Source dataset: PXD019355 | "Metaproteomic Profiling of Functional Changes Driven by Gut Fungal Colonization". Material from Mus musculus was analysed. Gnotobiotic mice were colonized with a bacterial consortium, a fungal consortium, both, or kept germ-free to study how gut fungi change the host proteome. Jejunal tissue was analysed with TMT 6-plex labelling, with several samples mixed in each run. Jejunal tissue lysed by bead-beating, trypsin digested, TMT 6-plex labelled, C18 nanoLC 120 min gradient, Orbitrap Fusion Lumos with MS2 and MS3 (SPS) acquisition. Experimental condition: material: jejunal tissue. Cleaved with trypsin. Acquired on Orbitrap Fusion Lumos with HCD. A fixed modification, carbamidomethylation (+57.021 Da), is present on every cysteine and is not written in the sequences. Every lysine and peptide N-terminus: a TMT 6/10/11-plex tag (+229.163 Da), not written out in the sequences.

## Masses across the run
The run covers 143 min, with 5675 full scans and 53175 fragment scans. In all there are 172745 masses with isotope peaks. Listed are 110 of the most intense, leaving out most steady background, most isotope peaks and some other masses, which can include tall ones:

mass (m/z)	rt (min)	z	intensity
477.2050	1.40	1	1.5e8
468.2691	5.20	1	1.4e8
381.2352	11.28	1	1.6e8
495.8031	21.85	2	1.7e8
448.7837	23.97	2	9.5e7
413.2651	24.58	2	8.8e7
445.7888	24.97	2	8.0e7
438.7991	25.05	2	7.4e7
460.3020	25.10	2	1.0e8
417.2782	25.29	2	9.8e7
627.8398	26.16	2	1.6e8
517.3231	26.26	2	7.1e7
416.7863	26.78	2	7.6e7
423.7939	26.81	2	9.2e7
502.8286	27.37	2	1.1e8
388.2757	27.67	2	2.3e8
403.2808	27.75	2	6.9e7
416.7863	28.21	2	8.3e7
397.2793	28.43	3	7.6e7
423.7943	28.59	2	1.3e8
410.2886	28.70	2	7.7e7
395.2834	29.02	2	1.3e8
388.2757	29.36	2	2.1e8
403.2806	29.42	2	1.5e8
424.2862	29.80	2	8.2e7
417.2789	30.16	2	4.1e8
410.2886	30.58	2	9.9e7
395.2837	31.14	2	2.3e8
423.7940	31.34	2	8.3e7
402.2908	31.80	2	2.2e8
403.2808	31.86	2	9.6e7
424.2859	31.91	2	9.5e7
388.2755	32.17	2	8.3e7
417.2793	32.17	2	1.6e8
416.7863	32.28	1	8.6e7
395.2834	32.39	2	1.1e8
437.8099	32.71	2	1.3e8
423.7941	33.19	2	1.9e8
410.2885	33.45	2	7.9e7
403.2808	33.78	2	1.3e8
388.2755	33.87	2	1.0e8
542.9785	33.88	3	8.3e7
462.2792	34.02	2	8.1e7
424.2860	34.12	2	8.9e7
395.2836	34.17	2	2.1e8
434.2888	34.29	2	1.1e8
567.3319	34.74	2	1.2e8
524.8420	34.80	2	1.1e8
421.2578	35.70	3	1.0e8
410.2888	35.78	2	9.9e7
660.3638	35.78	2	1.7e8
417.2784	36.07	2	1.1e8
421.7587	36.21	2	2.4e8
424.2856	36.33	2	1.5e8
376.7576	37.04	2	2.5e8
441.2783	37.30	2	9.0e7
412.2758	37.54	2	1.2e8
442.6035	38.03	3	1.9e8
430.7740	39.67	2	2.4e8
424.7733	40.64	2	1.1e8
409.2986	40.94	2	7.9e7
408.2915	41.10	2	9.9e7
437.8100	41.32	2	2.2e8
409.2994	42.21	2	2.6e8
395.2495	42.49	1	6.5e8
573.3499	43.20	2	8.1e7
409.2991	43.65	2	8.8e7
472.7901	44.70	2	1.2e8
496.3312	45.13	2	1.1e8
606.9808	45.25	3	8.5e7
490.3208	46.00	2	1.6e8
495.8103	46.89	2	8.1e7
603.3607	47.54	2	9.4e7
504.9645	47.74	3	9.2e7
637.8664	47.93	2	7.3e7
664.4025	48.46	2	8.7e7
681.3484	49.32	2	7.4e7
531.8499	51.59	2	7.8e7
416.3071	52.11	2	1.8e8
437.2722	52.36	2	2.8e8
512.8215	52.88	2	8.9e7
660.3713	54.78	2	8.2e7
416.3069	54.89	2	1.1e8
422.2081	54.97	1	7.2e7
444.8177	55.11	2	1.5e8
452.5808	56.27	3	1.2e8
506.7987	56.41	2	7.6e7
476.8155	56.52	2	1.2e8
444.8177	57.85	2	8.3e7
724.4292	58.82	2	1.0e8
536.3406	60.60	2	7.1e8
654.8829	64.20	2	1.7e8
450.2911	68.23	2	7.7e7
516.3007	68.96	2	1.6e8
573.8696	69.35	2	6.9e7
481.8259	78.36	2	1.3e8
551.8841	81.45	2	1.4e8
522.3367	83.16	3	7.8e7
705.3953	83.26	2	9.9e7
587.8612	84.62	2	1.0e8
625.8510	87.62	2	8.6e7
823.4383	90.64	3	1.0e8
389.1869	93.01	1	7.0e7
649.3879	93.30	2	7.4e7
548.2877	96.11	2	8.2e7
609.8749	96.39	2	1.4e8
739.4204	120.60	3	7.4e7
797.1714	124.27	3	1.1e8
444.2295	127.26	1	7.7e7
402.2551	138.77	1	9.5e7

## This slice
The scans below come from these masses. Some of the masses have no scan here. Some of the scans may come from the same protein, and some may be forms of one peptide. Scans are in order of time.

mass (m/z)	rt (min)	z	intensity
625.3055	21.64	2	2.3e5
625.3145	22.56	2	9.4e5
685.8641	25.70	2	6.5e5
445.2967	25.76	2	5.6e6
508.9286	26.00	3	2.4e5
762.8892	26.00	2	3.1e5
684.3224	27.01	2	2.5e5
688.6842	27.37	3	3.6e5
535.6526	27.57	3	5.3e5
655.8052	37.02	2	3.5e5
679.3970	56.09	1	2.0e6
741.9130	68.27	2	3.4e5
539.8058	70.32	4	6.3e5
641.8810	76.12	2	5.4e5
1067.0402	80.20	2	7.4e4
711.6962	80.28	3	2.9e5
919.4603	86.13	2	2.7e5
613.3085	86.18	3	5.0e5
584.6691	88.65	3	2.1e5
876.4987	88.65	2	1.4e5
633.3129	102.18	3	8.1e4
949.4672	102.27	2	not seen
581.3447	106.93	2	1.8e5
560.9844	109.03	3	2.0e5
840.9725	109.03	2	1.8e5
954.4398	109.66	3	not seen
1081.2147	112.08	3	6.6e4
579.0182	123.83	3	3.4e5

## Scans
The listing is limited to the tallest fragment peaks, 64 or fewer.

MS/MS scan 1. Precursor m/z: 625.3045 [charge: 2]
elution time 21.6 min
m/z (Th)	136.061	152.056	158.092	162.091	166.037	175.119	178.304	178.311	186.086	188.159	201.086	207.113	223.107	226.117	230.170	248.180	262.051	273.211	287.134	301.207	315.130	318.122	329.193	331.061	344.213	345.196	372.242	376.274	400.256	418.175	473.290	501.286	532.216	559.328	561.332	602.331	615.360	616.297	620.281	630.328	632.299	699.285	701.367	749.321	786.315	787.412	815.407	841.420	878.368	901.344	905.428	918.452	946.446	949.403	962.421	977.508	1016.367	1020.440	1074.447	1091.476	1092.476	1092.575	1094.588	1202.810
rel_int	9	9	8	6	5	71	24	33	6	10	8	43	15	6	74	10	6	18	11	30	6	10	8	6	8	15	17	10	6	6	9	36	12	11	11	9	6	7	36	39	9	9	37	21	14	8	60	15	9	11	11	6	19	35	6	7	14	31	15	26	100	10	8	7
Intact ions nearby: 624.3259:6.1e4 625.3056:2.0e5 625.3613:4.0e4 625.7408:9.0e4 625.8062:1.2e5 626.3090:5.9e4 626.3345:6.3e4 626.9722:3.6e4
Putative peptide: AAEEANMER, probability 99%
Source protein: LIM domain and actin-binding protein 1 (Lima1, Q9ERG0)
Peak labels:
m/z 175.119: y1
m/z 620.281: y5
m/z 749.321: y6
m/z 878.368: y7
m/z 949.403: y8
m/z 301.207: b1
m/z 372.242: b2
m/z 501.286: b3
m/z 630.328: b4
m/z 701.367: b5
m/z 815.407: b6
m/z 946.446: b7
m/z 158.092: y1-NH3
m/z 287.134: y2-NH3
m/z 418.175: y3-NH3
m/z 532.216: y4-NH3
m/z 273.211: a1
m/z 473.290: a3
m/z 602.331: a4
m/z 787.412: a6
m/z 918.452: a7
m/z 616.297: precursor-H2O(2+)
m/z 186.086: internal AN
m/z 201.086: internal AE
m/z 315.130: internal EAN
m/z 230.170: whole tag

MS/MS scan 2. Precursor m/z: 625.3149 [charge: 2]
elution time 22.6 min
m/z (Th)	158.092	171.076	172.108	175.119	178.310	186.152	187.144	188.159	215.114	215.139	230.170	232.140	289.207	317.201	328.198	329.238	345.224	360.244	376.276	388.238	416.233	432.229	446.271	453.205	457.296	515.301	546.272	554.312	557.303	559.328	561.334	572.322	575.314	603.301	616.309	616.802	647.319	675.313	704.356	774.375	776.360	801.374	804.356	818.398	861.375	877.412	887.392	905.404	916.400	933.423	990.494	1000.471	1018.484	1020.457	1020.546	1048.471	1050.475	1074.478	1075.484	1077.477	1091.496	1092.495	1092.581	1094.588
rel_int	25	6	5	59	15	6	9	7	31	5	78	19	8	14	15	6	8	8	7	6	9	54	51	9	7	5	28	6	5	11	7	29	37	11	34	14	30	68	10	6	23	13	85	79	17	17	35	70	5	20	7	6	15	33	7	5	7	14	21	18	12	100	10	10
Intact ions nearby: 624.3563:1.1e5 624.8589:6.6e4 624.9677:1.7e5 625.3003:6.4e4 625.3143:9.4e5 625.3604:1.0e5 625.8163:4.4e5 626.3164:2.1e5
Putative peptide: SDNEETLGR, probability 99%
Source protein: LIM domain and actin-binding protein 1 (Lima1, Q9ERG0)
Peak labels:
m/z 175.119: y1
m/z 232.140: y2
m/z 345.224: y3
m/z 446.271: y4
m/z 575.314: y5
m/z 704.356: y6
m/z 818.398: y7
m/z 933.423: y8
m/z 317.201: b1
m/z 432.229: b2
m/z 546.272: b3
m/z 675.313: b4
m/z 804.356: b5
m/z 905.404: b6
m/z 1018.484: b7
m/z 158.092: y1-NH3
m/z 215.114: y2-NH3
m/z 328.198: y3-NH3
m/z 557.303: y5-H2O
m/z 801.374: y7-NH3
m/z 916.400: y8-NH3
m/z 887.392: b6-H2O
m/z 1000.471: b7-H2O
m/z 289.207: a1
m/z 647.319: a4
m/z 776.360: a5
m/z 877.412: a6
m/z 990.494: a7
m/z 616.309: precursor-H2O(2+)
m/z 616.802: precursor-NH3(2+)
m/z 187.144: internal TL-CO
m/z 215.139: internal TL
m/z 230.170: whole tag

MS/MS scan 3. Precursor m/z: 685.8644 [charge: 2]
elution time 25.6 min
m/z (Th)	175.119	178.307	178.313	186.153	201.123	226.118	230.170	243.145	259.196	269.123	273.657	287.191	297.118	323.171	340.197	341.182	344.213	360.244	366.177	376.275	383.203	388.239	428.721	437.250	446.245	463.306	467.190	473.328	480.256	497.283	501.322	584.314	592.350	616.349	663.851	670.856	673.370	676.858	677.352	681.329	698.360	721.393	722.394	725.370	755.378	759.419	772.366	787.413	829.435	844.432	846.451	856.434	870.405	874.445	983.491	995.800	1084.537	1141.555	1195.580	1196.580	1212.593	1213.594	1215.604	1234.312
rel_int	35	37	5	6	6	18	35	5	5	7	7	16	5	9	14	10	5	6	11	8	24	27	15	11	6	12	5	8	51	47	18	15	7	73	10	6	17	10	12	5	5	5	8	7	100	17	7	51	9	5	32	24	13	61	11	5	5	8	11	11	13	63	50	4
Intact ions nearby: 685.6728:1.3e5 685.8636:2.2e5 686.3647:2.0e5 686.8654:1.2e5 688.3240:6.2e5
Putative peptide: GTLDGNSPPQR, probability 99%
Source protein: Hephaestin (Heph, Q9Z0Z4)
Peak labels:
m/z 175.119: y1
m/z 497.283: y4
m/z 584.314: y5
m/z 698.360: y6
m/z 755.378: y7
m/z 870.405: y8
m/z 983.491: y9
m/z 1084.537: y10
m/z 287.191: b1
m/z 388.239: b2
m/z 501.322: b3
m/z 616.349: b4
m/z 673.370: b5
m/z 787.413: b6
m/z 874.445: b7
m/z 383.203: y3-NH3
m/z 480.256: y4-NH3
m/z 681.329: y6-NH3
m/z 856.434: b7-H2O
m/z 259.196: a1
m/z 360.244: a2
m/z 473.328: a3
m/z 759.419: a6
m/z 846.451: a7
m/z 676.858: precursor-H2O(2+)
m/z 677.352: precursor-NH3(2+)
m/z 226.118: internal PQ
m/z 323.171: internal PPQ
m/z 230.170: whole tag

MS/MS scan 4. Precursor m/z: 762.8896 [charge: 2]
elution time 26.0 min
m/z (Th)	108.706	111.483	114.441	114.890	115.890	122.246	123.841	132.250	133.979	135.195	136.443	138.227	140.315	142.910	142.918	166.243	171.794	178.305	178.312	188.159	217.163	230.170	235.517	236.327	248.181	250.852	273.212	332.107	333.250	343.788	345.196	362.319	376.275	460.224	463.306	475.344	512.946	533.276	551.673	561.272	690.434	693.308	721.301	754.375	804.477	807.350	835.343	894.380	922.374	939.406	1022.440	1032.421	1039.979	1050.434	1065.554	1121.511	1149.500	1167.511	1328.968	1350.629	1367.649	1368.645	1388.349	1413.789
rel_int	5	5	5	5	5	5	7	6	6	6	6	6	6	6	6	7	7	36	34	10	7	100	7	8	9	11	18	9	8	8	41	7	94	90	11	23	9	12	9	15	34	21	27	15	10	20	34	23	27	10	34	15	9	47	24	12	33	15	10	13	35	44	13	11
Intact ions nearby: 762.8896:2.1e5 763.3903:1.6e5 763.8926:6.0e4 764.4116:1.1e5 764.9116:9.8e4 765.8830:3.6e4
Putative peptide: DDTCNSQVK, probability 99%
Source protein: LIM domain and actin-binding protein 1 (Lima1, Q9ERG0)
Peak labels:
m/z 376.275: y1
m/z 475.344: y2
m/z 690.434: y4
m/z 804.477: y5
m/z 1065.554: y7
m/z 533.276: y7(2+)
m/z 345.196: b1
m/z 460.224: b2
m/z 561.272: b3
m/z 721.301: b4
m/z 835.343: b5
m/z 922.374: b6
m/z 1050.434: b7
m/z 1149.500: b8
m/z 1032.421: b7-H2O
m/z 693.308: a4
m/z 807.350: a5
m/z 894.380: a6
m/z 1022.440: a7
m/z 1121.511: a8
m/z 754.375: precursor-NH3(2+)
m/z 230.170: whole tag

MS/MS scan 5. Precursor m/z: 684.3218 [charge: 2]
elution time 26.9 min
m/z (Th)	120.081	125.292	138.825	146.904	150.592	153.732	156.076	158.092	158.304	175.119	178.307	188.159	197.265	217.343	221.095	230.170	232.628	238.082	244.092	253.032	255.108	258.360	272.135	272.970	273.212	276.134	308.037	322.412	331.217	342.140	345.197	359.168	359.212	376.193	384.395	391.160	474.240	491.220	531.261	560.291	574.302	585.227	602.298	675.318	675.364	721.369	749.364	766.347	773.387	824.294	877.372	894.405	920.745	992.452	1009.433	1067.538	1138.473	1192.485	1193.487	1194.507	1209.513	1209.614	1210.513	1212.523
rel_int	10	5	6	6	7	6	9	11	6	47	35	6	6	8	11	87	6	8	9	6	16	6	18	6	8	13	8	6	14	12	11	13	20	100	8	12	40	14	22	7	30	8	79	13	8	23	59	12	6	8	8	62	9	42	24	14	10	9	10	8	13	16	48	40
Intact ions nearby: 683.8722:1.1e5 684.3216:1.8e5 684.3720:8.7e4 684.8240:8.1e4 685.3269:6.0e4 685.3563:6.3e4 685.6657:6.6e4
Putative peptide: EDGAFQDSNR, probability 99%
Source protein: Hephaestin (Heph, Q9Z0Z4)
Peak labels:
m/z 175.119: y1
m/z 376.193: y3
m/z 491.220: y4
m/z 766.347: y6
m/z 894.405: y8
m/z 1009.433: y9
m/z 359.212: b1
m/z 474.240: b2
m/z 531.261: b3
m/z 602.298: b4
m/z 749.364: b5
m/z 992.452: b7
m/z 158.092: y1-NH3
m/z 272.135: y2-NH3
m/z 359.168: y3-NH3
m/z 877.372: y8-NH3
m/z 331.217: a1
m/z 574.302: a4
m/z 721.369: a5
m/z 675.318: precursor-H2O(2+)
m/z 244.092: internal QD
m/z 276.134: internal FQ
m/z 391.160: internal FQD
m/z 120.081: Imm-F
m/z 230.170: whole tag

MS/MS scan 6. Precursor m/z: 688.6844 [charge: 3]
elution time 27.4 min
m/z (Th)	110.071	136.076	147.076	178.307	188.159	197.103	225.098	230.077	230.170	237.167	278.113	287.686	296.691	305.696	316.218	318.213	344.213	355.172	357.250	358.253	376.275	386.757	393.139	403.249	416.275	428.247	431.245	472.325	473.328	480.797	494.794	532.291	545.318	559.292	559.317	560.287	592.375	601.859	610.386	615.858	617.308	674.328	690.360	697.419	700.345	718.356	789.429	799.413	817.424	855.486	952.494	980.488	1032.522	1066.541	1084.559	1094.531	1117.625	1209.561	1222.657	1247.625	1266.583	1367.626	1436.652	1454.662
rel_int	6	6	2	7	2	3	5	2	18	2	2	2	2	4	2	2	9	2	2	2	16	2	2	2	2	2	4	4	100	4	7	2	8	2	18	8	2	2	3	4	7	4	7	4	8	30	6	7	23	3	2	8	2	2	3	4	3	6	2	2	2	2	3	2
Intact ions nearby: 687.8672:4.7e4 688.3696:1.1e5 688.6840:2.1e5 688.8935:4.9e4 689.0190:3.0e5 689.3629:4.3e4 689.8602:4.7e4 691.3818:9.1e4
Putative peptide: NSEGTVYNDGTSHPK, probability 99%
Source protein: Hephaestin (Heph, Q9Z0Z4)
Peak labels:
m/z 376.275: y1
m/z 473.328: y2
m/z 237.167: y2(2+)
m/z 610.386: y3
m/z 305.696: y3(2+)
m/z 697.419: y4
m/z 855.486: y6
m/z 428.247: y6(2+)
m/z 1084.559: y8
m/z 1247.625: y9
m/z 344.213: b1
m/z 431.245: b2
m/z 560.287: b3
m/z 617.308: b4
m/z 718.356: b5
m/z 817.424: b6
m/z 980.488: b7
m/z 1094.531: b8
m/z 1209.561: b9
m/z 1266.583: b10
m/z 1367.626: b11
m/z 1454.662: b12
m/z 592.375: y3-H2O
m/z 1066.541: y8-H2O
m/z 700.345: b5-H2O
m/z 799.413: b6-H2O
m/z 1436.652: b12-H2O
m/z 316.218: a1
m/z 403.249: a2
m/z 532.291: a3
m/z 690.360: a5
m/z 789.429: a6
m/z 952.494: a7
m/z 1032.522: precursor(2+)
m/z 197.103: internal SH-CO
m/z 225.098: internal SH
m/z 230.077: internal ND
m/z 278.113: internal YN
m/z 393.139: internal YND
m/z 110.071: Imm-H
m/z 136.076: Imm-Y
m/z 230.170: whole tag

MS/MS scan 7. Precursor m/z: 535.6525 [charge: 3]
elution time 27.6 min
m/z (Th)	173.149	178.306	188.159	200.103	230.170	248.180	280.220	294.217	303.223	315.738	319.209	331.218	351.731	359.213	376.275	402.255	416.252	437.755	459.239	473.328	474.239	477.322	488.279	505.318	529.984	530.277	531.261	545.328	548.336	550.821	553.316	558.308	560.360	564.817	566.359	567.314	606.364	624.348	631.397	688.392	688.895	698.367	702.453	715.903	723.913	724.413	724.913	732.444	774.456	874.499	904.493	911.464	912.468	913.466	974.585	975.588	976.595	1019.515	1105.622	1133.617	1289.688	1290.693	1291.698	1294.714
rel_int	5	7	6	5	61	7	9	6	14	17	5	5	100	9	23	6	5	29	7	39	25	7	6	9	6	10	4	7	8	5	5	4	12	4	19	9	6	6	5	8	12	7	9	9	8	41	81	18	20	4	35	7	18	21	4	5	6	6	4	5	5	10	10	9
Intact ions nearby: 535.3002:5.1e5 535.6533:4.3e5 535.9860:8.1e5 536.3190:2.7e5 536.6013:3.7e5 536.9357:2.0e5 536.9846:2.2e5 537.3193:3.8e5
Putative peptide: EDKPAETK, probability 90%
Source protein: LIM domain and actin-binding protein 1 (Lima1, Q9ERG0)
Peak labels:
m/z 376.275: y1
m/z 477.322: y2
m/z 606.364: y3
m/z 774.456: y5
m/z 566.359: y6(2+)
m/z 359.213: b1
m/z 474.239: b2
m/z 416.252: b3(2+)
m/z 564.817: b6(2+)
m/z 331.218: a1
m/z 230.170: whole tag

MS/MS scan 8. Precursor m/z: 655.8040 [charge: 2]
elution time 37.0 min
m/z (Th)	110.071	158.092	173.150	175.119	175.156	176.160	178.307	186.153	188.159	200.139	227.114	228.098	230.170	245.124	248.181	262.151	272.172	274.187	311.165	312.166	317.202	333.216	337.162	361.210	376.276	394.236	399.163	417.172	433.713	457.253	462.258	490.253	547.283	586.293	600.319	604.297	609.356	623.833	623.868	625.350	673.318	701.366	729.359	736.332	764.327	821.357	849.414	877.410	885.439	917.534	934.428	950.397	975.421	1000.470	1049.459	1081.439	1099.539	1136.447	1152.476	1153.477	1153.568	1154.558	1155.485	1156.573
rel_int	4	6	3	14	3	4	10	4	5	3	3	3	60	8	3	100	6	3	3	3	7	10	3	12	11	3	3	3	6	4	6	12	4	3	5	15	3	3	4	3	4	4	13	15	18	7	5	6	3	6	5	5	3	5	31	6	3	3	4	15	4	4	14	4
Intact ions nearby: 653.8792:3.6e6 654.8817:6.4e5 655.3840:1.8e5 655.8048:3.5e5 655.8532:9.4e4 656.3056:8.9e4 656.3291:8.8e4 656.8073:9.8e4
Putative peptide: MENCLGDSR, probability 99%
Source protein: LIM domain and actin-binding protein 1 (Lima1, Q9ERG0)
Peak labels:
m/z 175.119: y1
m/z 262.151: y2
m/z 547.283: y5
m/z 821.357: y7
m/z 950.397: y8
m/z 361.210: b1
m/z 490.253: b2
m/z 604.297: b3
m/z 764.327: b4
m/z 877.410: b5
m/z 934.428: b6
m/z 1049.459: b7
m/z 158.092: y1-NH3
m/z 245.124: y2-NH3
m/z 417.172: y4-NH3
m/z 333.216: a1
m/z 462.258: a2
m/z 736.332: a4
m/z 849.414: a5
m/z 230.170: whole tag

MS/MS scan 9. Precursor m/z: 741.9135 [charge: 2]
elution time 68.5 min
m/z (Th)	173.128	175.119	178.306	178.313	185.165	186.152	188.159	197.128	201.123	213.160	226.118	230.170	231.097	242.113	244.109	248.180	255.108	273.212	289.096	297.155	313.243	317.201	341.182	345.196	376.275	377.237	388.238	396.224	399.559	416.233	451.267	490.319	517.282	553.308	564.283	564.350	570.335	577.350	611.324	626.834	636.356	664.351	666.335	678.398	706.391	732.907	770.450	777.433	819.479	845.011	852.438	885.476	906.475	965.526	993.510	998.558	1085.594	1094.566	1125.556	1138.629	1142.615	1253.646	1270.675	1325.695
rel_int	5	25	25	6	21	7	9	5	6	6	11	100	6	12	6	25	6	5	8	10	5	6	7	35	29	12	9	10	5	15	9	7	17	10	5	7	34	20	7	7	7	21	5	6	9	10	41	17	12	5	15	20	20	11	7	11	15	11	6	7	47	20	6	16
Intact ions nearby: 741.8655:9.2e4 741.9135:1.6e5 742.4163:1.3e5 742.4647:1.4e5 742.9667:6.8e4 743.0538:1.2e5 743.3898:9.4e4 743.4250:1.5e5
Putative peptide: DATFLESNK, probability 99%
Source protein: Hephaestin (Heph, Q9Z0Z4)
Peak labels:
m/z 376.275: y1
m/z 490.319: y2
m/z 577.350: y3
m/z 706.391: y4
m/z 819.479: y5
m/z 1138.629: y8
m/z 345.196: b1
m/z 416.233: b2
m/z 517.282: b3
m/z 664.351: b4
m/z 777.433: b5
m/z 906.475: b6
m/z 993.510: b7
m/z 317.201: a1
m/z 388.238: a2
m/z 636.356: a4
m/z 732.907: precursor-H2O(2+)
m/z 230.170: whole tag

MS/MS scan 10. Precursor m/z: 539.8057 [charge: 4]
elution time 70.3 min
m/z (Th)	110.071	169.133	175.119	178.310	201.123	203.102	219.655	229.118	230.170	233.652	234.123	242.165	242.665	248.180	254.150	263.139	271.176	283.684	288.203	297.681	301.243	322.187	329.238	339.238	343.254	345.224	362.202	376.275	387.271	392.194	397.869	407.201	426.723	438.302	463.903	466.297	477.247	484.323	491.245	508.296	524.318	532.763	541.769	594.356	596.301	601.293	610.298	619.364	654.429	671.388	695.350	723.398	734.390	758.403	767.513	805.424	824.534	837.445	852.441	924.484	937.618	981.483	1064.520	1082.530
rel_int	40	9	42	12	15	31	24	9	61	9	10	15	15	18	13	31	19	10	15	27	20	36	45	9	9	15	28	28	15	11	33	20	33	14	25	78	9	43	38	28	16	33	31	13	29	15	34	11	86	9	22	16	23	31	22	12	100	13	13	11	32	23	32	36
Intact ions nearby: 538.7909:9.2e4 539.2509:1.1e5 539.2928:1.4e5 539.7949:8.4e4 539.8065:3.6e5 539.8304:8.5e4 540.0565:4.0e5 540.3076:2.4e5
Putative peptide: VHQEEETHLGILGPVIR, probability 99%
Source protein: Hephaestin (Heph, Q9Z0Z4)
Peak labels:
m/z 175.119: y1
m/z 288.203: y2
m/z 387.271: y3
m/z 484.323: y4
m/z 242.665: y4(2+)
m/z 271.176: y5(2+)
m/z 654.429: y6
m/z 767.513: y7
m/z 824.534: y8
m/z 937.618: y9
m/z 329.238: b1
m/z 466.297: b2
m/z 233.652: b2(2+)
m/z 594.356: b3
m/z 297.681: b3(2+)
m/z 723.398: b4
m/z 362.202: b4(2+)
m/z 852.441: b5
m/z 426.723: b5(2+)
m/z 981.483: b6
m/z 491.245: b6(2+)
m/z 1082.530: b7
m/z 541.769: b7(2+)
m/z 610.298: b8(2+)
m/z 407.201: b8(3+)
m/z 695.350: b10(2+)
m/z 463.903: b10(3+)
m/z 524.318: y5-NH3
m/z 837.445: y15-NH3(2+)
m/z 1064.520: b7-H2O
m/z 532.763: b7-H2O(2+)
m/z 601.293: b8-H2O(2+)
m/z 301.243: a1
m/z 438.302: a2
m/z 254.150: internal GPV
m/z 110.071: Imm-H
m/z 230.170: whole tag

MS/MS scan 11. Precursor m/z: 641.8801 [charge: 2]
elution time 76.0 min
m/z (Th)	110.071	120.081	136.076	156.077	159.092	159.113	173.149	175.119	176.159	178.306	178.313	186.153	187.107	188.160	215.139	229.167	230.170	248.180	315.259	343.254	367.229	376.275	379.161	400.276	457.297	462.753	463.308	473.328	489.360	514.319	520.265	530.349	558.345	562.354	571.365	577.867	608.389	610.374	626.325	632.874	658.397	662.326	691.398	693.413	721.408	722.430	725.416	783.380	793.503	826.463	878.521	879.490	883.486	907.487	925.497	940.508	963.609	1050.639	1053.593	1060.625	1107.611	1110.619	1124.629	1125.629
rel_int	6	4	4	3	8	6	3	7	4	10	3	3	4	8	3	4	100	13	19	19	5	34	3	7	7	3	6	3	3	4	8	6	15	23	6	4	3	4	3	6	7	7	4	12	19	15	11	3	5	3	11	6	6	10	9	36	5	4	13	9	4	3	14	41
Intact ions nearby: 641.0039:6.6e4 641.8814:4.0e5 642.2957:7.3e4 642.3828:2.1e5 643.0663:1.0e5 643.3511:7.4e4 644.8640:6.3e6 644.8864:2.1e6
Putative peptide: IGGTYWK, probability 99%
Source protein: Hephaestin (Heph, Q9Z0Z4)
Peak labels:
m/z 376.275: y1
m/z 562.354: y2
m/z 725.416: y3
m/z 826.463: y4
m/z 883.486: y5
m/z 940.508: y6
m/z 343.254: b1
m/z 400.276: b2
m/z 457.297: b3
m/z 558.345: b4
m/z 721.408: b5
m/z 907.487: b6
m/z 315.259: a1
m/z 530.349: a4
m/z 693.413: a5
m/z 879.490: a6
m/z 632.874: precursor-H2O(2+)
m/z 379.161: internal GGTY
m/z 136.076: Imm-Y
m/z 159.092: Imm-W
m/z 230.170: whole tag

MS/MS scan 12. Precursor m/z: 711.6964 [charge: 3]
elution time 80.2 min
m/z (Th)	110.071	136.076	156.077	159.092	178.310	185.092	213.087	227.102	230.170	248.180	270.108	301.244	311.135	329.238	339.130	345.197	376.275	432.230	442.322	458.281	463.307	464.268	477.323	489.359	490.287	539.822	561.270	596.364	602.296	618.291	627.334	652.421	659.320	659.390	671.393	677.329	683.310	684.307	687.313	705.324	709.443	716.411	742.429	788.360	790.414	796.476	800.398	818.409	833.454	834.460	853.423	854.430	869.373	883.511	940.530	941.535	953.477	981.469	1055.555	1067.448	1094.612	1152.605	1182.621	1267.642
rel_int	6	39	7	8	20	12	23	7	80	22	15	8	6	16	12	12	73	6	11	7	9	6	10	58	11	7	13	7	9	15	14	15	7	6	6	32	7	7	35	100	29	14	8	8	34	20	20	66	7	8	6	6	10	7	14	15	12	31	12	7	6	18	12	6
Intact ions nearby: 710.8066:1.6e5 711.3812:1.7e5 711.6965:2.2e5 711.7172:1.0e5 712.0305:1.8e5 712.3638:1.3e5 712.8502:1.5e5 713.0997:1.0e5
Putative peptide: DSEGSLYPDGSSGYLK, probability 99%
Source protein: Hephaestin (Heph, Q9Z0Z4)
Peak labels:
m/z 376.275: y1
m/z 489.359: y2
m/z 652.421: y3
m/z 709.443: y4
m/z 796.476: y5
m/z 883.511: y6
m/z 940.530: y7
m/z 1055.555: y8
m/z 1152.605: y9
m/z 345.197: b1
m/z 432.230: b2
m/z 561.270: b3
m/z 618.291: b4
m/z 705.324: b5
m/z 818.409: b6
m/z 981.469: b7
m/z 687.313: b5-H2O
m/z 800.398: b6-H2O
m/z 677.329: a5
m/z 790.414: a6
m/z 953.477: a7
m/z 185.092: internal PD-CO
m/z 213.087: internal PD
m/z 270.108: internal PDG
m/z 136.076: Imm-Y
m/z 230.170: whole tag
m/z 941.535: y7 13C

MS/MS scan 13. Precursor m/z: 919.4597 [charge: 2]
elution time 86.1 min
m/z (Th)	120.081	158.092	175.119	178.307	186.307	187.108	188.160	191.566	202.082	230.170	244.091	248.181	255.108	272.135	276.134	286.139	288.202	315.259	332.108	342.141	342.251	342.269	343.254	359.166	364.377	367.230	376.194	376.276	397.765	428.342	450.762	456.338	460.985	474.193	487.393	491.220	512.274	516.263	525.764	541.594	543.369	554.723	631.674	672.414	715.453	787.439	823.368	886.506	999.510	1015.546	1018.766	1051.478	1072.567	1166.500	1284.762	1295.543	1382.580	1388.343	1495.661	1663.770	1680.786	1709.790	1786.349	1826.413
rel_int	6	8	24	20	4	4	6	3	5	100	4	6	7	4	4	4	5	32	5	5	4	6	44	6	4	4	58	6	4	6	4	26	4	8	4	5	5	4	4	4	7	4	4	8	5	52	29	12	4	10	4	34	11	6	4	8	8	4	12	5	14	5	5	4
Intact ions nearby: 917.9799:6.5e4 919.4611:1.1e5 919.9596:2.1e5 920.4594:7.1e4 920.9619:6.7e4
Putative peptide: LLSEDVEGFQDSNR, probability 99%
Source protein: Hephaestin (Heph, Q9Z0Z4)
Peak labels:
m/z 175.119: y1
m/z 376.194: y3
m/z 491.220: y4
m/z 823.368: y7
m/z 1051.478: y9
m/z 1166.500: y10
m/z 1295.543: y11
m/z 1382.580: y12
m/z 1495.661: y13
m/z 343.254: b1
m/z 456.338: b2
m/z 543.369: b3
m/z 672.414: b4
m/z 787.439: b5
m/z 886.506: b6
m/z 1015.546: b7
m/z 1072.567: b8
m/z 158.092: y1-NH3
m/z 272.135: y2-NH3
m/z 359.166: y3-NH3
m/z 474.193: y4-NH3
m/z 315.259: a1
m/z 428.342: a2
m/z 202.082: internal SN
m/z 244.091: internal QD
m/z 276.134: internal FQ
m/z 286.139: internal VEG
m/z 332.108: internal SED
m/z 120.081: Imm-F
m/z 230.170: whole tag

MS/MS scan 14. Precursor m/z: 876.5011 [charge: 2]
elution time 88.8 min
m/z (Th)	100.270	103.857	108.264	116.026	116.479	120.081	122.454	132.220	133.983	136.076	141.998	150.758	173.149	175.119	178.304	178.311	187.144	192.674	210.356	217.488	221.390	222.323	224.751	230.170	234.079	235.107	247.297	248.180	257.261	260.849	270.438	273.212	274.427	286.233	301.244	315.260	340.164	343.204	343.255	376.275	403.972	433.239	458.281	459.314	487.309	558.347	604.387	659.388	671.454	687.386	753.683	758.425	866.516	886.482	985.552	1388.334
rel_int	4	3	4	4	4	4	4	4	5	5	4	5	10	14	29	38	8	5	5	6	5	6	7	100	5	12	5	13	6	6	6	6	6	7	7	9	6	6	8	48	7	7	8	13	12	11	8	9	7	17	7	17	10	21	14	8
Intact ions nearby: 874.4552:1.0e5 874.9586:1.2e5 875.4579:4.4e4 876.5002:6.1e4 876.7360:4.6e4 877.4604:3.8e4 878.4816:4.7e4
Putative peptide: GSLAEAQVYLDK, probability 99%
Source protein: Interferon induced protein with tetratricopeptide repeats 1B like 2 (Ifit1bl2, Q3U687)
Peak labels:
m/z 376.275: y1
m/z 604.387: y3
m/z 866.516: y5
m/z 487.309: b3
m/z 558.347: b4
m/z 687.386: b5
m/z 758.425: b6
m/z 886.482: b7
m/z 985.552: b8
m/z 459.314: a3
m/z 136.076: Imm-Y
m/z 230.170: whole tag

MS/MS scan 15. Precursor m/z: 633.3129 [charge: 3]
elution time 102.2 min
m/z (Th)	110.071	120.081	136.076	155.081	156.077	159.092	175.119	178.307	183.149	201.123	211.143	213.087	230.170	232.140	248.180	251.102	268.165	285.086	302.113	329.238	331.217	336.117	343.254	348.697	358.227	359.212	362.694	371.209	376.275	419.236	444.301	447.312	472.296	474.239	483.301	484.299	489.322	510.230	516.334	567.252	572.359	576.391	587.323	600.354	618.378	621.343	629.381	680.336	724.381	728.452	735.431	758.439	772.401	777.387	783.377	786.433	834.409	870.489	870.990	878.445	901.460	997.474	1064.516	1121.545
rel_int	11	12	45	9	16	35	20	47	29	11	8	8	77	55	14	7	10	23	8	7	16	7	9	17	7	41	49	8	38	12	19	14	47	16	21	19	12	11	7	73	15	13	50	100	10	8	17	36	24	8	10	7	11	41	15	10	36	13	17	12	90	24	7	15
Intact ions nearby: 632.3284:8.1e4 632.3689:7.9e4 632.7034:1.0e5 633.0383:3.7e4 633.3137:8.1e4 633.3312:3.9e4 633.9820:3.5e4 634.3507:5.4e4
Putative peptide: EIQWDYGPIGYDGR, probability 99%
Source protein: Hephaestin (Heph, Q9Z0Z4)
Peak labels:
m/z 175.119: y1
m/z 232.140: y2
m/z 510.230: y4
m/z 567.252: y5
m/z 680.336: y6
m/z 777.387: y7
m/z 834.409: y8
m/z 997.474: y9
m/z 359.212: b1
m/z 472.296: b2
m/z 600.354: b3
m/z 786.433: b4
m/z 901.460: b5
m/z 1064.516: b6
m/z 1121.545: b7
m/z 331.217: a1
m/z 444.301: a2
m/z 572.359: a3
m/z 758.439: a4
m/z 155.081: internal GP
m/z 183.149: internal PI-CO
m/z 211.143: internal PI
m/z 268.165: internal GPI
m/z 302.113: internal WD
m/z 336.117: internal DYG
m/z 136.076: Imm-Y
m/z 159.092: Imm-W
m/z 230.170: whole tag

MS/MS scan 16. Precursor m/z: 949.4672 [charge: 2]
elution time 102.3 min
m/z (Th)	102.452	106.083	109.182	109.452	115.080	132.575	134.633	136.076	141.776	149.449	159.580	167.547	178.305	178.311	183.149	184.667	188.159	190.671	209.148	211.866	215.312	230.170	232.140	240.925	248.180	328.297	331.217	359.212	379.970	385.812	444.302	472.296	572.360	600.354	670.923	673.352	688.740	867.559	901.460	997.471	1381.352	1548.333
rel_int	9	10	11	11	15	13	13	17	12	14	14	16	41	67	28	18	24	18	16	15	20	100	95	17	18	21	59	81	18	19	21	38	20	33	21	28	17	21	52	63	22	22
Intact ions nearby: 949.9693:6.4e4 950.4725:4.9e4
The same neutral mass as scan 15, in a different charge state and at about the same time. Recurring here: scan 15's b1, b2, b3, b5, y2 and y9.
Putative peptide: EIQWDYGPIGYDGR, probability 75%; something else, probability 25%
Source protein: Hephaestin (Heph, Q9Z0Z4), if the peptide is right
Peak labels:
m/z 232.140: y2
m/z 997.471: y9
m/z 359.212: b1
m/z 472.296: b2
m/z 600.354: b3
m/z 901.460: b5
m/z 331.217: a1
m/z 444.302: a2
m/z 572.360: a3
m/z 136.076: Imm-Y
m/z 230.170: whole tag

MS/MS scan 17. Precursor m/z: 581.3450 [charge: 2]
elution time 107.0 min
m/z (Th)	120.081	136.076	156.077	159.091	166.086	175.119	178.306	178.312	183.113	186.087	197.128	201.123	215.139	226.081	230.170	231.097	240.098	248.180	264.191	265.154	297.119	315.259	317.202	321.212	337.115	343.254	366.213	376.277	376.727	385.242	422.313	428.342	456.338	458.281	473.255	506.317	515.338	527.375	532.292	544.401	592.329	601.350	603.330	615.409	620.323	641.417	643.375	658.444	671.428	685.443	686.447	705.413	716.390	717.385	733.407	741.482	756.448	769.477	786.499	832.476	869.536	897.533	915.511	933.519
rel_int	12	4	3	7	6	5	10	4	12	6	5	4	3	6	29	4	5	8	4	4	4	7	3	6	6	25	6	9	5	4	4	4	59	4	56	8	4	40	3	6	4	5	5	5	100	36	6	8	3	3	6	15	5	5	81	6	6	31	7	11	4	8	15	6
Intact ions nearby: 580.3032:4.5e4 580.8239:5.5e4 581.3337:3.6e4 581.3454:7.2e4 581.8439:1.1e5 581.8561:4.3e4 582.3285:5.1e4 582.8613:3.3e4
Putative peptide: LLANQQVF, probability 99%
Source protein: LIM domain and actin-binding protein 1 (Lima1, Q9ERG0)
Peak labels:
m/z 166.086: y1
m/z 265.154: y2
m/z 343.254: b1
m/z 456.338: b2
m/z 527.375: b3
m/z 641.417: b4
m/z 769.477: b5
m/z 897.533: b6
m/z 315.259: a1
m/z 428.342: a2
m/z 741.482: a5
m/z 869.536: a6
m/z 120.081: Imm-F
m/z 230.170: whole tag

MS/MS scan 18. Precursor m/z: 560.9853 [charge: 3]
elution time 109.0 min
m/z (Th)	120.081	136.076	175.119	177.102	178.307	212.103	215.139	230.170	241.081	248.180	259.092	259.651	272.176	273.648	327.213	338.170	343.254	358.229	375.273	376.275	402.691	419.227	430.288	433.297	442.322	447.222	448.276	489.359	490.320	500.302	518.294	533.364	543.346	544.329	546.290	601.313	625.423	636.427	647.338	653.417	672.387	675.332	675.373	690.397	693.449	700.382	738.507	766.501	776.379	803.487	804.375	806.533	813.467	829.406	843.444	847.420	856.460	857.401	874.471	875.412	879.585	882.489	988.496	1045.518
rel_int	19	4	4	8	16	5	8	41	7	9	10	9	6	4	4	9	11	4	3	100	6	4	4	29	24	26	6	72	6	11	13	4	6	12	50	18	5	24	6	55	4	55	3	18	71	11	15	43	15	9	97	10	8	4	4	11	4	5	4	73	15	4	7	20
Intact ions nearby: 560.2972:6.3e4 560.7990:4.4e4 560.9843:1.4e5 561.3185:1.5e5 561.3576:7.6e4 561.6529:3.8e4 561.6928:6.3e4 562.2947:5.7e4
Putative peptide: GCVEEALGFLK, probability 99%
Source protein: Interferon induced protein with tetratricopeptide repeats 1B like 2 (Ifit1bl2, Q3U687)
Peak labels:
m/z 376.275: y1
m/z 489.359: y2
m/z 636.427: y3
m/z 693.449: y4
m/z 806.533: y5
m/z 447.222: b2
m/z 546.290: b3
m/z 675.332: b4
m/z 804.375: b5
m/z 875.412: b6
m/z 988.496: b7
m/z 1045.518: b8
m/z 857.401: b6-H2O
m/z 419.227: a2
m/z 518.294: a3
m/z 647.338: a4
m/z 776.379: a5
m/z 847.420: a6
m/z 241.081: internal EE-H2O
m/z 259.092: internal EE
m/z 120.081: Imm-F
m/z 230.170: whole tag

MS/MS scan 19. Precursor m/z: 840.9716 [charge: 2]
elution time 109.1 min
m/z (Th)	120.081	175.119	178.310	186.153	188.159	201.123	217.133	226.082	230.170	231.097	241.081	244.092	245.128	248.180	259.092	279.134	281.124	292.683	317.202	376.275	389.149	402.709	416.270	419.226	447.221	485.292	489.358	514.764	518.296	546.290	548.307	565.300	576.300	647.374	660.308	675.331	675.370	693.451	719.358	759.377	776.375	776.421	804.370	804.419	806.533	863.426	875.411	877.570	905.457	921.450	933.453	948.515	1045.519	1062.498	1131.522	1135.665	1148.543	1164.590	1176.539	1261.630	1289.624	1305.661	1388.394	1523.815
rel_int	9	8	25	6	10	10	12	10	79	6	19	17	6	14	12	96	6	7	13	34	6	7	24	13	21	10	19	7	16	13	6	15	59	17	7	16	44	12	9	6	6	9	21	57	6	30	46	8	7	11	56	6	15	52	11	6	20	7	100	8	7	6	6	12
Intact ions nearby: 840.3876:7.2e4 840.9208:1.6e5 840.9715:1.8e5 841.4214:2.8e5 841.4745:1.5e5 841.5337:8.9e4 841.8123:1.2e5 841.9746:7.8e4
The same neutral mass as scan 18, at another charge and at about the same time. Shared peaks include scan 18's b4, b5, b6, b8, y1, y2, y4 and y5.
Putative peptide: GCVEEALGFLK, probability 99%
Source protein: Interferon induced protein with tetratricopeptide repeats 1B like 2 (Ifit1bl2, Q3U687)
Peak labels:
m/z 376.275: y1
m/z 489.358: y2
m/z 693.451: y4
m/z 806.533: y5
m/z 877.570: y6
m/z 1135.665: y8
m/z 447.221: b2
m/z 546.290: b3
m/z 675.331: b4
m/z 804.370: b5
m/z 875.411: b6
m/z 1045.519: b8
m/z 1305.661: b10
m/z 419.226: a2
m/z 518.296: a3
m/z 776.375: a5
m/z 389.149: internal CVE
m/z 120.081: Imm-F
m/z 230.170: whole tag

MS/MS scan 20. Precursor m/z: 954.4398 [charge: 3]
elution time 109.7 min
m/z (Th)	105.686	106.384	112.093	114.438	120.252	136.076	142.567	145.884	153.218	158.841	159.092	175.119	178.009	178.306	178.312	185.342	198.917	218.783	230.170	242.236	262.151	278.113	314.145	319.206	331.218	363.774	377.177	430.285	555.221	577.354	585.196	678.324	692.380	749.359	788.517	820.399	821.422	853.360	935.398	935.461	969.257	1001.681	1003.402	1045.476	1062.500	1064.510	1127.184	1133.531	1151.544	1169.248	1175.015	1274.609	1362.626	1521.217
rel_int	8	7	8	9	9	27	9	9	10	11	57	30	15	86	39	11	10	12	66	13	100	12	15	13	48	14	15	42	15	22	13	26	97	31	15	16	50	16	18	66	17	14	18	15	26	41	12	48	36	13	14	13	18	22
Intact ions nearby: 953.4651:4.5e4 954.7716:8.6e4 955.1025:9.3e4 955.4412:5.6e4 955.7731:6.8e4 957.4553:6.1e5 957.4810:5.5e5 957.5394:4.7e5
Putative peptide: TVFDENESWYNNANQAAGMLDSR, probability 99%
Source protein: Hephaestin (Heph, Q9Z0Z4)
Peak labels:
m/z 175.119: y1
m/z 262.151: y2
m/z 377.177: y3
m/z 678.324: y6
m/z 749.359: y7
m/z 820.399: y8
m/z 1062.500: y10
m/z 1133.531: y11
m/z 331.218: b1
m/z 430.285: b2
m/z 577.354: b3
m/z 692.380: b4
m/z 821.422: b5
m/z 935.461: b6
m/z 1064.510: b7
m/z 1151.544: b8
m/z 1045.476: y10-NH3
m/z 278.113: internal YN
m/z 314.145: internal ANQ
m/z 136.076: Imm-Y
m/z 159.092: Imm-W
m/z 230.170: whole tag

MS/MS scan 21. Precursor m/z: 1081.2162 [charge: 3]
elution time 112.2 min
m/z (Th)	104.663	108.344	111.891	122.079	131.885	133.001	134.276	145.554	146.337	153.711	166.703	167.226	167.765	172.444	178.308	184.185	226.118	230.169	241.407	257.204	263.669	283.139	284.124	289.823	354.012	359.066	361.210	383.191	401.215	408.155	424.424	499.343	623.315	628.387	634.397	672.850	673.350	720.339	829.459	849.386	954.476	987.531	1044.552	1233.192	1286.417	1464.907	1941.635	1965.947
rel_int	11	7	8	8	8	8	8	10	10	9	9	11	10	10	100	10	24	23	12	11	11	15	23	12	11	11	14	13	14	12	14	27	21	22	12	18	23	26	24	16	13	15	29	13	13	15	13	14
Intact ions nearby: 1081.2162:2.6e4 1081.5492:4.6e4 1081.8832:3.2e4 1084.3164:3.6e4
Putative peptide: GVLESNTGGPQAAEPGEVLTYQWNIPER, probability 60%; something else, probability 40%
Source protein: Hephaestin (Heph, Q9Z0Z4), if the peptide is right
Peak labels:
m/z 401.215: y3
m/z 499.343: b3
m/z 628.387: b4
m/z 829.459: b6
m/z 987.531: b8
m/z 1044.552: b9
m/z 230.169: whole tag

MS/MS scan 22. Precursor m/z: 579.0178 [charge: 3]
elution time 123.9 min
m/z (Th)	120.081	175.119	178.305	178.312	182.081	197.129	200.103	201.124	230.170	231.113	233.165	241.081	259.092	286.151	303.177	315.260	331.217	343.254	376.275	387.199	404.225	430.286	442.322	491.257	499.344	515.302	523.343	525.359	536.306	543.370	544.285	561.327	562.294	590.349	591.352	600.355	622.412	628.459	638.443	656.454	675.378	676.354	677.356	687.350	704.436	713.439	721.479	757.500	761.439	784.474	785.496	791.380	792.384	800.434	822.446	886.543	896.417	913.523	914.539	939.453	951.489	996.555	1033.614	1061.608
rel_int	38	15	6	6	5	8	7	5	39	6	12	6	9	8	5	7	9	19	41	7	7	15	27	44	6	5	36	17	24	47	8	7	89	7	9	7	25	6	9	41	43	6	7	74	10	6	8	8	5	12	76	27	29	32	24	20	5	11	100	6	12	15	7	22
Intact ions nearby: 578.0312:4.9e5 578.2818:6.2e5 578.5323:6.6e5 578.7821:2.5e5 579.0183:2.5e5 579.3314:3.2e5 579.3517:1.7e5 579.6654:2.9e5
Putative peptide: GEVGDILTVVFK, probability 99%
Source protein: Hephaestin (Heph, Q9Z0Z4)
Peak labels:
m/z 376.275: y1
m/z 523.343: y2
m/z 622.412: y3
m/z 721.479: y4
m/z 515.302: b3
m/z 687.350: b5
m/z 800.434: b6
m/z 913.523: b7
m/z 996.555: b8-H2O
m/z 120.081: Imm-F
m/z 230.170: whole tag

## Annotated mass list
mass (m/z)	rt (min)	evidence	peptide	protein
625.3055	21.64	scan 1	AAEEANMER	Lima1
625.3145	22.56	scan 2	SDNEETLGR	Lima1
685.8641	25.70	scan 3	GTLDGNSPPQR	Heph
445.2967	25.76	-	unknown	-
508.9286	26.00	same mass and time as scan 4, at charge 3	DDTCNSQVK	Lima1
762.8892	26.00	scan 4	DDTCNSQVK	Lima1
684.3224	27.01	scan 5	EDGAFQDSNR	Heph
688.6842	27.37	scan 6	NSEGTVYNDGTSHPK	Heph
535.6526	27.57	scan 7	EDKPAETK	Lima1
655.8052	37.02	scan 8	MENCLGDSR	Lima1
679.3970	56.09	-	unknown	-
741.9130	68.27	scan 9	DATFLESNK	Heph
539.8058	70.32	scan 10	VHQEEETHLGILGPVIR	Heph
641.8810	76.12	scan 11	IGGTYWK	Heph
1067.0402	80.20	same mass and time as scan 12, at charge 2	DSEGSLYPDGSSGYLK	Heph
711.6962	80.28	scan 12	DSEGSLYPDGSSGYLK	Heph
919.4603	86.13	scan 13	LLSEDVEGFQDSNR	Heph
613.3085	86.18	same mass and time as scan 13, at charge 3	LLSEDVEGFQDSNR	Heph
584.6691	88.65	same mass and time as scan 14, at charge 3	GSLAEAQVYLDK	Ifit1bl2
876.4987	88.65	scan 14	GSLAEAQVYLDK	Ifit1bl2
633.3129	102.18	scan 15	EIQWDYGPIGYDGR	Heph
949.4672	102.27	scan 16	EIQWDYGPIGYDGR (uncertain)	Heph, if the peptide is right
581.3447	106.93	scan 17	LLANQQVF	Lima1
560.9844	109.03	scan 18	GCVEEALGFLK	Ifit1bl2
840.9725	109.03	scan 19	GCVEEALGFLK	Ifit1bl2
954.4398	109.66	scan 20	TVFDENESWYNNANQAAGMLDSR	Heph
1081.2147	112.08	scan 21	GVLESNTGGPQAAEPGEVLTYQWNIPER (uncertain)	Heph, if the peptide is right
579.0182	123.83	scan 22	GEVGDILTVVFK	Heph

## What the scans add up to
- Scans 1, 2, 4, 7, 8 and 17: 6 peptides of LIM domain and actin-binding protein 1 (Lima1, Q9ERG0). These scans cover residues 44-52, 161-169, 339-347, 401-408, 467-475 and 517-524 of its 753 residues.
- Scans 3, 5, 6, 9, 10, 11, 12, 13, 15, 20 and 22: 11 peptides of Hephaestin (Heph, Q9Z0Z4). These scans cover residues 135-150, 209-219, 258-267, 388-401, 424-430, 445-461, 492-506, 582-618, 815-826 and 954-962 of its 1157 residues. Scans 16 and 21 may belong here too.
- Scans 14, 18 and 19: 2 peptides of Interferon induced protein with tetratricopeptide repeats 1B like 2 (Ifit1bl2, Q3U687). These scans cover residues 114-125 and 263-273 of its 466 residues.